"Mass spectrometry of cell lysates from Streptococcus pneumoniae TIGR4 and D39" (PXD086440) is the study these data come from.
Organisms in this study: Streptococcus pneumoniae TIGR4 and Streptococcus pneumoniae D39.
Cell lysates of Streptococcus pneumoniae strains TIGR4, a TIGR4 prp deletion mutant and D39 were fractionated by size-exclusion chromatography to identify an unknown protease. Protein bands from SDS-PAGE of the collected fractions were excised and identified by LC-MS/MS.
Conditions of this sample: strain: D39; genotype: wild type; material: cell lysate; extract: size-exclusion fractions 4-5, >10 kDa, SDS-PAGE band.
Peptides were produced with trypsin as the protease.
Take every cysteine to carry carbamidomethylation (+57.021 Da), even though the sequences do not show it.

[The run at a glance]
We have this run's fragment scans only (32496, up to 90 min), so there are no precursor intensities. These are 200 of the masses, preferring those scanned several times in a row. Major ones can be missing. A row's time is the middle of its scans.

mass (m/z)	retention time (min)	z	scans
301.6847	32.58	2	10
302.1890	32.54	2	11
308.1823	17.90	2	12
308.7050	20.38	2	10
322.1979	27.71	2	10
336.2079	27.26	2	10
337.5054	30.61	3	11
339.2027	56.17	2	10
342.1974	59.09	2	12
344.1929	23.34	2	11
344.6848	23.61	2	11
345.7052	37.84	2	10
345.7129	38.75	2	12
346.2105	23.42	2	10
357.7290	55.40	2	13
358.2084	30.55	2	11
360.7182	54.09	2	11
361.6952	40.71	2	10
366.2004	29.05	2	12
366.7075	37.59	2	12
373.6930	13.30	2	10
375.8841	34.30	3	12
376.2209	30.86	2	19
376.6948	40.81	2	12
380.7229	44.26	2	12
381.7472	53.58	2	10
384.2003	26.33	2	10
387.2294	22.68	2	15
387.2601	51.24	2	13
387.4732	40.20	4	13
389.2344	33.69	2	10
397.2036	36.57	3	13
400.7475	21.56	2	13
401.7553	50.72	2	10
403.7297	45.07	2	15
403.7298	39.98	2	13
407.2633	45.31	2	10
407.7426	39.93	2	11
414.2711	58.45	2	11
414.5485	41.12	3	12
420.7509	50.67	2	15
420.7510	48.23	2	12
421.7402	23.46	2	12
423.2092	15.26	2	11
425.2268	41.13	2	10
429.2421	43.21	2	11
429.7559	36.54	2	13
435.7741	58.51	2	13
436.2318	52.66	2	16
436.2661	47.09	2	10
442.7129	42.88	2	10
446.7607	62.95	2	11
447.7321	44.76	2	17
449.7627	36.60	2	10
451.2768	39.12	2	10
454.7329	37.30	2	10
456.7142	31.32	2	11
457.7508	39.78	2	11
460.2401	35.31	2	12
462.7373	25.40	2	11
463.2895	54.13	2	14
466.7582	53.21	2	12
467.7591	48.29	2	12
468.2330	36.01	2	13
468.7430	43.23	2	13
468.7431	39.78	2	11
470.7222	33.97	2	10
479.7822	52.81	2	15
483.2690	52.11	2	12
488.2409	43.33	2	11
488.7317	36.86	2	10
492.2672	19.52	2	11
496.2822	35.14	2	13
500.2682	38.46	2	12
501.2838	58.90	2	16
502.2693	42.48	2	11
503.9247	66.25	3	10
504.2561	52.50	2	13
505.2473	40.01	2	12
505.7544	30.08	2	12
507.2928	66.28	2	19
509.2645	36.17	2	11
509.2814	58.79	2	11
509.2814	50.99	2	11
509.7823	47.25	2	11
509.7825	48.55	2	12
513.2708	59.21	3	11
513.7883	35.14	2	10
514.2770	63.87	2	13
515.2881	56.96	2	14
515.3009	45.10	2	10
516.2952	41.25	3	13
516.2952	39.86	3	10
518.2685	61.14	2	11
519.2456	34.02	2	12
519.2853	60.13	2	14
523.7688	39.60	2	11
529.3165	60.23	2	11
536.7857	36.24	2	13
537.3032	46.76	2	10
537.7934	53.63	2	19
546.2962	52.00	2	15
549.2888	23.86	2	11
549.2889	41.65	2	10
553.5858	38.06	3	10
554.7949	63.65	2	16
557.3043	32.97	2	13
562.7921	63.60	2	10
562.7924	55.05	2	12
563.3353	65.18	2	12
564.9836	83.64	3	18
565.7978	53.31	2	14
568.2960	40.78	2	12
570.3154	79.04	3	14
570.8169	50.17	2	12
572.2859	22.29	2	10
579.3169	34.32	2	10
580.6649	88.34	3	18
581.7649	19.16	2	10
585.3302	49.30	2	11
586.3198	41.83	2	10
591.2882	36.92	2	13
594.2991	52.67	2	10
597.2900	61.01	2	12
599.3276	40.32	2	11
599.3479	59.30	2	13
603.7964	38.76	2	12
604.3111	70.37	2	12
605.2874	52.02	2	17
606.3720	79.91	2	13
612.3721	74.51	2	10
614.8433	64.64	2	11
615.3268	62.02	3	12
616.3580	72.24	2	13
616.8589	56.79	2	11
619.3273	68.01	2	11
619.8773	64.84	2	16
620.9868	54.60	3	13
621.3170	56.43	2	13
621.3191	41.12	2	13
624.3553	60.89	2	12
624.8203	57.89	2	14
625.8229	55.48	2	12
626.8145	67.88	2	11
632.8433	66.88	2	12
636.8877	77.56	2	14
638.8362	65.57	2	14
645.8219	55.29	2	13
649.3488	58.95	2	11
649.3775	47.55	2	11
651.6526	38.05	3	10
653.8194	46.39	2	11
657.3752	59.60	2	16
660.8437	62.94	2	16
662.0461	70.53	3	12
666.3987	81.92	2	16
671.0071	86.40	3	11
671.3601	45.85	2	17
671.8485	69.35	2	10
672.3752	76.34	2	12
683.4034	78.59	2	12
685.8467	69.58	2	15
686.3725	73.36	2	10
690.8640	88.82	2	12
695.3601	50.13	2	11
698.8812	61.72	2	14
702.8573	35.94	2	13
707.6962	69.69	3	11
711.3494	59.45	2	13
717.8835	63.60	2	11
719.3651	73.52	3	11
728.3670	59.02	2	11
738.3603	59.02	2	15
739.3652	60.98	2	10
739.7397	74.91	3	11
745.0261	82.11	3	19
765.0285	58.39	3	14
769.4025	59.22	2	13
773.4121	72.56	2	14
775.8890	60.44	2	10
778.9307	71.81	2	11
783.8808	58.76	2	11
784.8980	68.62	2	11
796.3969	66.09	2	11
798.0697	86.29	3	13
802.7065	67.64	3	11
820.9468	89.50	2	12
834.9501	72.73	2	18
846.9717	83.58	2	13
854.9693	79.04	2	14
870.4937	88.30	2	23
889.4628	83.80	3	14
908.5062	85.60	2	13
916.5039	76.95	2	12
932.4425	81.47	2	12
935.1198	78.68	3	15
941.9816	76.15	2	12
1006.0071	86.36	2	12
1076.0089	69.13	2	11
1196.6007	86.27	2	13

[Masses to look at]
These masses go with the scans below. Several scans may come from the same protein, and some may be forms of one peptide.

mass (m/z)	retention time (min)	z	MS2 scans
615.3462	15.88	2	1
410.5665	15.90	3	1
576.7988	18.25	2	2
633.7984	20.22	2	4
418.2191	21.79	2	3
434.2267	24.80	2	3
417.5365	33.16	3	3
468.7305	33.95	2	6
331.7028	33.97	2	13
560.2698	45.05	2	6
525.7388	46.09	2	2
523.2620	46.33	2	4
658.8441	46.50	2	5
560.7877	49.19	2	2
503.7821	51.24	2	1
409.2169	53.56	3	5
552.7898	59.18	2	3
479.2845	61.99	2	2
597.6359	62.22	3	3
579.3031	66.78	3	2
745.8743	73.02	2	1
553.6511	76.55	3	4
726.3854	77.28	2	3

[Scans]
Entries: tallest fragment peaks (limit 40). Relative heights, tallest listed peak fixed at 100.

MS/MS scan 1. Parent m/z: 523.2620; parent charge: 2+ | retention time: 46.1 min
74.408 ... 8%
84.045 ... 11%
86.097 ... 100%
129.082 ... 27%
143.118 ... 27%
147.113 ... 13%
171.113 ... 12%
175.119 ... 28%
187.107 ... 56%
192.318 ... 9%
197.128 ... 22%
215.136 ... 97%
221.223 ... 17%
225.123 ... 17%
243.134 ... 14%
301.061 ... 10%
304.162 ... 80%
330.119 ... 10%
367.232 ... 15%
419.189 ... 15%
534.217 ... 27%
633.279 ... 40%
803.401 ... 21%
Match: EIGLVDDER
Confidence: 0.99
Other possibilities: -
Ion assignments:
- imm. E-H2O, 84.045
- imm. L/I, 86.097
- int. IG-CO, 143.118
- int. IG, 171.113
- y(1)+, 175.119
- a(2)+, 215.136
- b(2)-H2O+, 225.123
- b(2)+, 243.134
- y(2)+, 304.162
- y(3)+, 419.189
- y(4)+, 534.217
- y(5)+, 633.279
- y(7)+, 803.401

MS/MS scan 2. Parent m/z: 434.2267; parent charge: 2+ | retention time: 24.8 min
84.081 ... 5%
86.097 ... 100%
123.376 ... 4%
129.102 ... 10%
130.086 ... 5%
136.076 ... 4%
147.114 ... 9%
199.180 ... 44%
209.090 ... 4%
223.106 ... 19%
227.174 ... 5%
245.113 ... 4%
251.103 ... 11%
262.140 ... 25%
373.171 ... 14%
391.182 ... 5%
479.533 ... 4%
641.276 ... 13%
Match: LLSYEDK
Confidence: 0.98
Other possibilities: -
Ion assignments:
- imm. K-NH3, 84.081
- imm. L/I, 86.097
- y(1)-H2O+, 129.102
- y(1)-NH3+, 130.086
- imm. Y, 136.076
- y(1)+, 147.114
- a(2)+, 199.180
- int. SY-CO, 223.106
- b(2)+, 227.174
- y(2)-NH3+, 245.113
- int. SY, 251.103
- y(2)+, 262.140
- y(3)-H2O+, 373.171
- y(3)+, 391.182
- y(5)+, 641.276

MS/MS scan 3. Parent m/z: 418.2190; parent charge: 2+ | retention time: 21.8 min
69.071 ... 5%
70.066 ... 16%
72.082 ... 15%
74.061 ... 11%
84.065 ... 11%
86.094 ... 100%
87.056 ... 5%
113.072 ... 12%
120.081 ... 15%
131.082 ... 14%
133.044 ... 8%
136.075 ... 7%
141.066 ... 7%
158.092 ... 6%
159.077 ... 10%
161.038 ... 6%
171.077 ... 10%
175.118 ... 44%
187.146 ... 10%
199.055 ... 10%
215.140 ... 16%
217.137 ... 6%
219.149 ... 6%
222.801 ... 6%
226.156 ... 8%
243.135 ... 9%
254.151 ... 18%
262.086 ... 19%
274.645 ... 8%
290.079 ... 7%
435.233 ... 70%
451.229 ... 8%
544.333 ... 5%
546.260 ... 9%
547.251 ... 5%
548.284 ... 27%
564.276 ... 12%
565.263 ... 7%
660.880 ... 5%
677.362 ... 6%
Match: GTIEPYR
Confidence: 0.75
Other possibilities: -
Ion assignments:
- imm. P, 70.066
- imm. T, 74.061
- imm. L/I, 86.094
- a(2)+, 131.082
- imm. Y, 136.075
- b(2)-H2O+, 141.066
- y(1)-NH3+, 158.092
- b(2)+, 159.077
- y(1)+, 175.118
- int. TI-CO, 187.146
- int. TI, 215.140
- int. IE, 243.135
- b(3)-H2O+, 254.151
- y(3)+, 435.233
- y(4)-H2O+, 546.260
- y(4)-NH3+, 547.251
- y(4)+, 564.276
- y(5)+, 677.362

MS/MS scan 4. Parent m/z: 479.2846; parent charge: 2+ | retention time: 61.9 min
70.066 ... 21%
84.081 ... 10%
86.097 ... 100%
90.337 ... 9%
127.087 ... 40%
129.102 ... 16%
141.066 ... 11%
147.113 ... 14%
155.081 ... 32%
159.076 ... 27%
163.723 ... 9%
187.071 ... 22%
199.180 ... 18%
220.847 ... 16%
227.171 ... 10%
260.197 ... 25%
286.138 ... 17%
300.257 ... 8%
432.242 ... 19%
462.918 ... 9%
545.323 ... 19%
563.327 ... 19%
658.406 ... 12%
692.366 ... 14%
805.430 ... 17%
Match: GEIIIGDLK
Confidence: 0.99
Other possibilities: -
Ion assignments:
- imm. K-NH3, 84.081
- imm. L/I, 86.097
- y(1)-H2O+, 129.102
- y(1)+, 147.113
- a(2)+, 159.076
- b(2)+, 187.071
- y(2)+, 260.197
- int. IGD, 286.138
- y(4)+, 432.242
- y(5)+, 545.323
- y(6)+, 658.406

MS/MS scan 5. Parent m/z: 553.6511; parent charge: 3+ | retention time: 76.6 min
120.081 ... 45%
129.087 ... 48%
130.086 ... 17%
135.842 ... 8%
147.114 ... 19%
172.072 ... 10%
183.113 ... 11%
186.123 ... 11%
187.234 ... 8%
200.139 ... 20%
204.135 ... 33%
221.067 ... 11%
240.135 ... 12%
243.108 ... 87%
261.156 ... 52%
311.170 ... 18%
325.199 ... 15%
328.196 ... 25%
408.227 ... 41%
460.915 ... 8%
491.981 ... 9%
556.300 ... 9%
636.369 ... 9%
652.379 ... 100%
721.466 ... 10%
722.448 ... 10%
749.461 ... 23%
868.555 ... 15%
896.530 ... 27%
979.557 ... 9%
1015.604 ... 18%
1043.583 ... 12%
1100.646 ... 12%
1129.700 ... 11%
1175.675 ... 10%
Match: AGNIPARPITIFFGGK
Confidence: 0.90
Other possibilities: -
Ion assignments:
- imm. F, 120.081
- y(1)-NH3+, 130.086
- y(1)+, 147.114
- int. GN, 172.072
- y(2)-H2O+, 186.123
- y(2)+, 204.135
- b(3)+, 243.108
- y(3)+, 261.156
- int. PAR, 325.199
- y(4)+, 408.227
- y(12)++, 652.379
- y(9)+, 979.557

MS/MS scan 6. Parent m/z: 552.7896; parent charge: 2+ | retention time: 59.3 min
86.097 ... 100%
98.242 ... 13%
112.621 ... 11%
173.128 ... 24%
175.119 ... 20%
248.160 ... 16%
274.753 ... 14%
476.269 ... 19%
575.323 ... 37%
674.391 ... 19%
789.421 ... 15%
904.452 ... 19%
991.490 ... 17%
Match: ISDDVVAVMR
Confidence: 0.99
Other possibilities: -
Ion assignments:
- imm. L/I, 86.097
- a(2)+, 173.128
- y(1)+, 175.119
- y(4)+, 476.269
- y(5)+, 575.323
- y(6)+, 674.391
- y(7)+, 789.421
- y(8)+, 904.452
- y(9)+, 991.490

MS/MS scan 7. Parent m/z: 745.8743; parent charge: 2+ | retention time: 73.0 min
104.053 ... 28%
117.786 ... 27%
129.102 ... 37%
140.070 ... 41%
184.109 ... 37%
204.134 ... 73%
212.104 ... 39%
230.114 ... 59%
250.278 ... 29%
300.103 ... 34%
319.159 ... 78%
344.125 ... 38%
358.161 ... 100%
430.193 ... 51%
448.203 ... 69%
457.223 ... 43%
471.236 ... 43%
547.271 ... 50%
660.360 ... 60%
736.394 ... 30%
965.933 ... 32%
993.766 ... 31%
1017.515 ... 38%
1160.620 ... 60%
Match: QTMIDEILVEDGK
Confidence: 0.99
Other possibilities: -
Ion assignments:
- imm. M, 104.053
- y(1)-H2O+, 129.102
- y(2)+, 204.134
- b(2)-H2O+, 212.104
- b(2)+, 230.114
- y(3)+, 319.159
- b(3)-NH3+, 344.125
- int. IDE, 358.161
- y(4)-H2O+, 430.193
- y(4)+, 448.203
- y(5)+, 547.271
- y(6)+, 660.360
- y(9)+, 1017.515

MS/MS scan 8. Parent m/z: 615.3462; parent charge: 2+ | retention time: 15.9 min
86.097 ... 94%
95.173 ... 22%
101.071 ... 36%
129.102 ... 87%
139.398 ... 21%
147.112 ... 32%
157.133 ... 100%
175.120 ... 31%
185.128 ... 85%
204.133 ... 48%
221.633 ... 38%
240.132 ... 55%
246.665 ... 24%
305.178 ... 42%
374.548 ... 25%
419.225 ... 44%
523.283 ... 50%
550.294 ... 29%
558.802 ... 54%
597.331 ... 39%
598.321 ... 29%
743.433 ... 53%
Match: LASSQKPVNTGK
Confidence: 0.99
Other possibilities: -
Ion assignments:
- imm. L/I, 86.097
- imm. Q, 101.071
- y(1)-H2O+, 129.102
- y(1)+, 147.112
- a(2)+, 157.133
- b(2)+, 185.128
- y(2)+, 204.133
- y(3)+, 305.178
- y(4)+, 419.225
- y(10)++, 523.283
- y(11)-NH3++, 550.294
- y(11)++, 558.802
- b(6)-H2O+, 597.331
- b(6)-NH3+, 598.321
- y(7)+, 743.433

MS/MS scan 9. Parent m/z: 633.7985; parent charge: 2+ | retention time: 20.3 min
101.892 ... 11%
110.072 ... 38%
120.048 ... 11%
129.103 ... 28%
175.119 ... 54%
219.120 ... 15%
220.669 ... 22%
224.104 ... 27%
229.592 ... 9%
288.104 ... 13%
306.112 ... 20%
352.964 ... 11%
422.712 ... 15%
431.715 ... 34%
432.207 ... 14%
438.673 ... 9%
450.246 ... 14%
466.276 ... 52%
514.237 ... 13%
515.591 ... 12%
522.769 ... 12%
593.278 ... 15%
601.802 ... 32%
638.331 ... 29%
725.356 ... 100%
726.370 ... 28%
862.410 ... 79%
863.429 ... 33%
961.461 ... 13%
Match: ASM(ox)VHSGDYKR
Confidence: 0.99
Other possibilities: -
Ion assignments:
- imm. H, 110.072
- y(1)+, 175.119
- b(3)-H2O+, 288.104
- b(3)+, 306.112
- y(7)-H2O++, 422.712
- y(7)++, 431.715
- y(3)+, 466.276
- prec-CH4SO++, 601.802
- y(5)+, 638.331
- y(6)+, 725.356
- y(7)+, 862.410

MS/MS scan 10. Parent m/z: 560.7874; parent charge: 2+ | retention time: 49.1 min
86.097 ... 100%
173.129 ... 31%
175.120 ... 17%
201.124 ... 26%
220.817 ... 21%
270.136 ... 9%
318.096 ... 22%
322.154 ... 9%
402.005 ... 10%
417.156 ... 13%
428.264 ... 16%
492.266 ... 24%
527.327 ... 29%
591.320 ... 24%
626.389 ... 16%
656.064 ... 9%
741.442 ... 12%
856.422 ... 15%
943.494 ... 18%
Against scan 6, this peptide measures about 16.00 Da heavier. Recurring here: that scan's y(1)+. Moved by the same mass: that scan's y(4)+ to 492.266, y(5)+ to 591.320.
Match: ISDDVVAVM(ox)R
Confidence: 0.99
Other possibilities: -
Ion assignments:
- imm. L/I, 86.097
- a(2)+, 173.129
- y(1)+, 175.120
- b(2)+, 201.124
- int. SDD, 318.096
- y(2)+, 322.154
- y(4)-CH4SO+, 428.264
- y(4)+, 492.266
- y(5)+, 591.320

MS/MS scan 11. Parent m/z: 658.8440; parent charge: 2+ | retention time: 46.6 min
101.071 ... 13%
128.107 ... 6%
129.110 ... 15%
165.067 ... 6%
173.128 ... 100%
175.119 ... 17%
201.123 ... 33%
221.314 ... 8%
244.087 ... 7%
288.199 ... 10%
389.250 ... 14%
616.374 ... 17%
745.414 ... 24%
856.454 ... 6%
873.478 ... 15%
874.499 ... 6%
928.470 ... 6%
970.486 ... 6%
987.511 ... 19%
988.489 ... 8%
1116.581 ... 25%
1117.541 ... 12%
Match: TVENQENLTLR
Confidence: 0.99
Other possibilities: -
Ion assignments:
- imm. Q, 101.071
- a(2)+, 173.128
- y(1)+, 175.119
- b(2)+, 201.123
- y(2)+, 288.199
- y(3)+, 389.250
- y(5)+, 616.374
- y(6)+, 745.414
- y(7)-NH3+, 856.454
- y(7)+, 873.478
- y(8)-NH3+, 970.486
- y(8)+, 987.511
- y(9)+, 1116.581

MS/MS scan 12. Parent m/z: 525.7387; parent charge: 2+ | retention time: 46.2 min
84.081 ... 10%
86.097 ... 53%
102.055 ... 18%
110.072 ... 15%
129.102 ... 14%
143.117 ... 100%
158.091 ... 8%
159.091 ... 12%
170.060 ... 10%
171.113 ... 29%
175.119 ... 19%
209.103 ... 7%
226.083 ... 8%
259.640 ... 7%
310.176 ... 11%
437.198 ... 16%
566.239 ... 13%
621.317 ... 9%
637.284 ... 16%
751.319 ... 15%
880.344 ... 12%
Match: GLENAEMMR
Confidence: 0.99
Other possibilities: -
Ion assignments:
- imm. L/I, 86.097
- imm. E, 102.055
- a(2)+, 143.117
- y(1)-NH3+, 158.091
- b(2)+, 171.113
- y(1)+, 175.119
- y(3)+, 437.198
- y(4)+, 566.239
- y(5)+, 637.284
- y(6)+, 751.319

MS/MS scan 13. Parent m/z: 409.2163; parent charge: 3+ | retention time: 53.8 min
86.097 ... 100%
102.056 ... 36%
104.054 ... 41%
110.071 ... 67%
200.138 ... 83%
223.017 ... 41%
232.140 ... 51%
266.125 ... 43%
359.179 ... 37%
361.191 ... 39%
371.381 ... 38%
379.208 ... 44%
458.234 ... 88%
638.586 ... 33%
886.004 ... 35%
Match: HQLFLEPEGR
Confidence: 0.90
Other possibilities: -
Ion assignments:
- imm. L/I, 86.097
- imm. E, 102.056
- imm. H, 110.071
- y(2)+, 232.140
- b(2)+, 266.125
- b(3)-H2O+, 361.191
- b(3)+, 379.208
- y(4)+, 458.234

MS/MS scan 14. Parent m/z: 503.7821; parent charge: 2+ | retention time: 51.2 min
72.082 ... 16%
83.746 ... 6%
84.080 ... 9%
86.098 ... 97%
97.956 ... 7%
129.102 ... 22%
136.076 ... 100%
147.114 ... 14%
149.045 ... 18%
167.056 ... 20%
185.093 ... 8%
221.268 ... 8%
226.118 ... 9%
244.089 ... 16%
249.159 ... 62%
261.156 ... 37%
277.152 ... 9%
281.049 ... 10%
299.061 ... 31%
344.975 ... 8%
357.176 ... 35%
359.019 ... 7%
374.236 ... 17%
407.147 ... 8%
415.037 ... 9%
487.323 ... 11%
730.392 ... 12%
Match: LYNELINK
Confidence: 0.98
Other possibilities: -
Ion assignments:
- imm. K-NH3, 84.080
- imm. L/I, 86.098
- y(1)-H2O+, 129.102
- imm. Y, 136.076
- y(1)+, 147.114
- a(2)+, 249.159
- y(2)+, 261.156
- b(2)+, 277.152
- int. NEL, 357.176
- y(3)+, 374.236
- y(4)+, 487.323

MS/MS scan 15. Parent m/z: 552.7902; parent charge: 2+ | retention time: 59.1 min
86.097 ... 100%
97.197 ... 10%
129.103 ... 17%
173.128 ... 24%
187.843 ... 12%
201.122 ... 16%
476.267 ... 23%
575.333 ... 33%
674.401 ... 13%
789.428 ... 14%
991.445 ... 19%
Same precursor as scan 6 and at about the same time. The peaks in common include scan 6's y(4)+, y(5)+, y(6)+ and y(7)+.
Match: ISDDVVAVMR
Confidence: 0.99
Other possibilities: -
Ion assignments:
- imm. L/I, 86.097
- a(2)+, 173.128
- b(2)+, 201.122
- y(4)+, 476.267
- y(5)+, 575.333
- y(6)+, 674.401
- y(7)+, 789.428

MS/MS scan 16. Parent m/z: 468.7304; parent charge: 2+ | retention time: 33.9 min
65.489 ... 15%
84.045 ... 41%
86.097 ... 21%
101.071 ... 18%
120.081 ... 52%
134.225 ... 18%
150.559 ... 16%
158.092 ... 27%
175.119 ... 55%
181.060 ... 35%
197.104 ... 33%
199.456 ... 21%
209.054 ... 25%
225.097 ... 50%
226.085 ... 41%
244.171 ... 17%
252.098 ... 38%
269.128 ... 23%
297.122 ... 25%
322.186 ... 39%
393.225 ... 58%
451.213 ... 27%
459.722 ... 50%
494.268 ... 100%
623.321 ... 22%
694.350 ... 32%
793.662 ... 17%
Match: QNAETAFR
Confidence: 0.99
Other possibilities: -
Ion assignments:
- imm. E-H2O, 84.045
- a(1)+, 101.071
- imm. F, 120.081
- y(1)-NH3+, 158.092
- y(1)+, 175.119
- b(2)-H2O+, 225.097
- b(2)-NH3+, 226.085
- b(3)-NH3+, 297.122
- y(2)+, 322.186
- y(3)+, 393.225
- prec-H2O++, 459.722
- y(4)+, 494.268
- y(5)+, 623.321
- y(6)+, 694.350

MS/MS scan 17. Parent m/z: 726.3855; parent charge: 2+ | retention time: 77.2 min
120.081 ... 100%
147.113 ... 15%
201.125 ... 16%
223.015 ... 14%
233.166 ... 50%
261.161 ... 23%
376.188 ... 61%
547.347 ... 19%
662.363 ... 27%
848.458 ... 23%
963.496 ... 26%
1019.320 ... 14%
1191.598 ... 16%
Match: LFDLDSVDSSIIK
Confidence: 0.99
Other possibilities: -
Ion assignments:
- imm. F, 120.081
- y(1)+, 147.113
- int. SI, 201.125
- a(2)+, 233.166
- b(2)+, 261.161
- b(3)+, 376.188
- y(5)+, 547.347
- y(6)+, 662.363
- y(8)+, 848.458
- y(9)+, 963.496
- y(11)+, 1191.598

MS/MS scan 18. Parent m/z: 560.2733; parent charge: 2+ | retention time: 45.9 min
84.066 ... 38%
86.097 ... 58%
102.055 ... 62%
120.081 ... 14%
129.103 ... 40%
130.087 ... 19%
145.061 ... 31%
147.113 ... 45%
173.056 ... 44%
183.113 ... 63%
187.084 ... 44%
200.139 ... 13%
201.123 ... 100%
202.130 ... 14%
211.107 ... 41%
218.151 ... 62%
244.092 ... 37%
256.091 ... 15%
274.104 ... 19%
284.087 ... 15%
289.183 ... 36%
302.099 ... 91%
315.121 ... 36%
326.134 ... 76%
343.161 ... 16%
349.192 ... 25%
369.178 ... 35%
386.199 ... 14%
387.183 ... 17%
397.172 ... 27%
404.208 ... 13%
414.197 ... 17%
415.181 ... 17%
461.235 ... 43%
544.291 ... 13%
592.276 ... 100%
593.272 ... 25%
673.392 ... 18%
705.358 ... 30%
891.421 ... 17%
Match: EVDALGGEMAK
Confidence: 0.99
Other possibilities: -
Ion assignments:
- imm. L/I, 86.097
- a(1)+, 102.055
- y(1)-H2O+, 129.103
- y(1)-NH3+, 130.087
- y(1)+, 147.113
- y(2)-H2O+, 200.139
- a(2)+, 201.123
- b(2)-H2O+, 211.107
- y(2)+, 218.151
- int. GGE, 244.092
- b(3)-H2O+, 326.134
- y(3)+, 349.192
- b(4)-H2O+, 397.172
- b(4)+, 415.181
- y(6)+, 592.276
- y(7)+, 705.358
- y(9)+, 891.421

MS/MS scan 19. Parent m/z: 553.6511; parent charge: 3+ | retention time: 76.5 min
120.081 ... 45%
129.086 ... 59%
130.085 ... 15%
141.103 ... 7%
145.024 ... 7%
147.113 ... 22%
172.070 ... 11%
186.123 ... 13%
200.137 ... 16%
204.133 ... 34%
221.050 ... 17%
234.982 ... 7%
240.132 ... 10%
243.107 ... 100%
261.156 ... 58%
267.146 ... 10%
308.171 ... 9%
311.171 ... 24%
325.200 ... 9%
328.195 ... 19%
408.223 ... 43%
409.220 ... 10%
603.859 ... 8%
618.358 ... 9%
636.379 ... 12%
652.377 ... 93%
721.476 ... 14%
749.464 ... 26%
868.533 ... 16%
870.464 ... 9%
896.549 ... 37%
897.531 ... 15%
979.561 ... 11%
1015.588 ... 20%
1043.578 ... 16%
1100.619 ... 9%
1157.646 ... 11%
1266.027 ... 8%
Same precursor as scan 5 and at about the same time. The peaks in common include scan 5's b(3)+, y(1)+, y(2)+, y(3)+, y(4)+, y(9)+ and y(12)++.
Match: AGNIPARPITIFFGGK
Confidence: 0.99
Other possibilities: -
Ion assignments:
- imm. F, 120.081
- y(1)-NH3+, 130.085
- y(1)+, 147.113
- int. GN, 172.070
- y(2)-H2O+, 186.123
- y(2)+, 204.133
- b(3)+, 243.107
- y(3)+, 261.156
- int. PAR, 325.200
- y(4)+, 408.223
- y(11)++, 603.859
- int. PARPIT, 636.379
- y(12)++, 652.377
- y(9)+, 979.561

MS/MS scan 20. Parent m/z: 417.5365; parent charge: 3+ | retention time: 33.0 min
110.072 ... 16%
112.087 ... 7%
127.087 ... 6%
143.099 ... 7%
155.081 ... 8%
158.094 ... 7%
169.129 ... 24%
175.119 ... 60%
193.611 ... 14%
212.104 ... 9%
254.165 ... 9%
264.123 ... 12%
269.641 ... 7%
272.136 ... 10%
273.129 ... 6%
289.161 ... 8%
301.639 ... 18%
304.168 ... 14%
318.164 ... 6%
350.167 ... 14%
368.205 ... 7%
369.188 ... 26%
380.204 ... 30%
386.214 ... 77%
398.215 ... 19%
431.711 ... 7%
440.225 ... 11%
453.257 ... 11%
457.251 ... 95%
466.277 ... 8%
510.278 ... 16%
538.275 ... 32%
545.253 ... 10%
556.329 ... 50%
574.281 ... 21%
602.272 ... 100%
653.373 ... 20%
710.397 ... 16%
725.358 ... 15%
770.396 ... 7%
Compared with scan 9, the neutral mass is about 15.99 Da lighter. Shared peaks include scan 9's y(1)+, y(3)+, y(6)+ and y(7)++.
Match: ASMVHSGDYKR
Confidence: 0.90
Other possibilities: -
Ion assignments:
- imm. H, 110.072
- imm. R-NH3, 112.087
- y(1)-NH3+, 158.094
- y(1)+, 175.119
- y(7)++, 431.711
- y(3)+, 466.277
- y(6)+, 725.358

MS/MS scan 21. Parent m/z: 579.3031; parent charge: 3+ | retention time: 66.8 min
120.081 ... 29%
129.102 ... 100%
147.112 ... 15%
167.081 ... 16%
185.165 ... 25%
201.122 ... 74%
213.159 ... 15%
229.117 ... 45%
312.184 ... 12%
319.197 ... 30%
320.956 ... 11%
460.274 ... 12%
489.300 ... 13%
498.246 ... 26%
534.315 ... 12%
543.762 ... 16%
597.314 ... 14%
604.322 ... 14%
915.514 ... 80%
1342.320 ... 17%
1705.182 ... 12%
Match: VEEMGFKPLTDAVTAK
Confidence: 0.90
Other possibilities: -
Ion assignments:
- imm. F, 120.081
- y(1)-H2O+, 129.102
- y(1)+, 147.112
- a(2)+, 201.122
- b(2)+, 229.117
- y(3)+, 319.197
- y(5)+, 489.300
- y(6)+, 604.322
- y(9)+, 915.514

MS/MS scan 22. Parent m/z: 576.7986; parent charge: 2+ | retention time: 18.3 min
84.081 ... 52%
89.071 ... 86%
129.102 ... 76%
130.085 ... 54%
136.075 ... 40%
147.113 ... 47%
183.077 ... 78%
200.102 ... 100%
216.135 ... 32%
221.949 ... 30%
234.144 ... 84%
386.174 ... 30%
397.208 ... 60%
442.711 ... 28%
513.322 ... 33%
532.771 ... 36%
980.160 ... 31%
Match: AQADKELYSK
Confidence: 0.99
Other possibilities: -
Ion assignments:
- imm. K-NH3, 84.081
- y(1)-H2O+, 129.102
- y(1)-NH3+, 130.085
- imm. Y, 136.075
- y(1)+, 147.113
- b(2)-NH3+, 183.077
- b(2)+, 200.102
- y(2)-H2O+, 216.135
- y(2)+, 234.144
- y(3)+, 397.208
- y(9)-NH3++, 532.771

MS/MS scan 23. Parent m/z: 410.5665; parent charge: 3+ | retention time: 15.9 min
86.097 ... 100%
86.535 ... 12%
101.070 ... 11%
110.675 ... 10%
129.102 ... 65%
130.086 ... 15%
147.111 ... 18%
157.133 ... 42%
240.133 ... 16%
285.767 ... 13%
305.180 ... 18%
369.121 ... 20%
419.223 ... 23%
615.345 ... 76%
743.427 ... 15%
The same neutral mass as scan 8, in a different charge state and at about the same time. Recurring here: scan 8's y(1)+, y(3)+, y(4)+ and y(7)+.
Match: LASSQKPVNTGK
Confidence: 0.90
Other possibilities: -
Ion assignments:
- imm. L/I, 86.097
- imm. Q, 101.070
- y(1)-H2O+, 129.102
- y(1)-NH3+, 130.086
- y(1)+, 147.111
- a(2)+, 157.133
- y(3)+, 305.180
- y(4)+, 419.223
- b(6)+, 615.345
- y(7)+, 743.427

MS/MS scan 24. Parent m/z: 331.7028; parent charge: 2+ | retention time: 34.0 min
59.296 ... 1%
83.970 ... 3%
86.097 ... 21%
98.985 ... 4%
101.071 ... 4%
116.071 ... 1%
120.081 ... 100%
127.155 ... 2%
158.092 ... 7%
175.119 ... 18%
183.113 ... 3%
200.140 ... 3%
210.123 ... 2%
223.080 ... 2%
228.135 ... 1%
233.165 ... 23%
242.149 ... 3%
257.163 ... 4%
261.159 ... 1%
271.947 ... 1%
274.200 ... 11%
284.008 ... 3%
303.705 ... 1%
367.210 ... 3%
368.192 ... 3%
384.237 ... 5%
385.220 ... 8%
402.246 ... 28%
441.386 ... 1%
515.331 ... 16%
Match: unidentified

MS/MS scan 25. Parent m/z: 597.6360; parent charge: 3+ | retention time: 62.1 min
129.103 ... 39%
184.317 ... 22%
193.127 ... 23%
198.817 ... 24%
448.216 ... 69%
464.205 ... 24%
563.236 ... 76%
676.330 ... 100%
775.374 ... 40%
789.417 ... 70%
Match: AEYKDPAVQIIDESGR
Confidence: 0.90
Other possibilities: -
Ion assignments:
- y(4)+, 448.216
- y(5)+, 563.236
- y(6)+, 676.330
- b(7)+, 775.374
- y(7)+, 789.417

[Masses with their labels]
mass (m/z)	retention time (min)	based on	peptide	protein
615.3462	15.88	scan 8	LASSQKPVNTGK	malP
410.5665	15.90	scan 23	LASSQKPVNTGK	malP
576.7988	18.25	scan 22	AQADKELYSK	mnmG
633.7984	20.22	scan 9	ASM(ox)VHSGDYKR	rpmI
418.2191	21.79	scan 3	GTIEPYR (uncertain)	mnmG, if the peptide is right
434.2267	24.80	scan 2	LLSYEDK	malP
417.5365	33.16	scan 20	ASMVHSGDYKR	rpmI
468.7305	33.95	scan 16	QNAETAFR	ddl
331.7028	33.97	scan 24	unknown	-
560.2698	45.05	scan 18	EVDALGGEMAK	mnmG
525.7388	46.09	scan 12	GLENAEMMR	mnmG
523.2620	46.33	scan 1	EIGLVDDER	mnmG
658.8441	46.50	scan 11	TVENQENLTLR	mnmG
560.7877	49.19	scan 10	ISDDVVAVM(ox)R	ddl
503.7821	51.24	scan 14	LYNELINK	a variant or close relative of malP
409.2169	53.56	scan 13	HQLFLEPEGR	mnmG
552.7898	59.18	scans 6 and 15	ISDDVVAVMR	ddl
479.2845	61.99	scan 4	GEIIIGDLK	mnmG
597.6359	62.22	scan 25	AEYKDPAVQIIDESGR	malP
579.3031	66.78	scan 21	VEEMGFKPLTDAVTAK	mnmG
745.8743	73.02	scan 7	QTMIDEILVEDGK	mnmG
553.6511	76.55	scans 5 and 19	AGNIPARPITIFFGGK	malP
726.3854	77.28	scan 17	LFDLDSVDSSIIK	malP

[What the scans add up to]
- Scans 1, 4, 7, 11, 12, 13, 18, 21 and 22: 9 peptides of tRNA uridine 5-carboxymethylaminomethyl modification enzyme MnmG (mnmG, Q04MU9). These scans cover residues 64-74, 99-108, 113-136, 163-171, 296-305, 333-341, 457-465 and 498-513 of its 637 residues. Scan 3 may belong here too.
- Scans 2, 5, 8, 14, 17, 19, 23 and 25: 6 peptides of Maltodextrin phosphorylase (malP, P29849) or of its close relatives.
- Scans 6, 10, 15 and 16: 2 peptides of D-alanine--D-alanine ligase (ddl, Q04J98). These scans cover residues 259-276 of its 347 residues.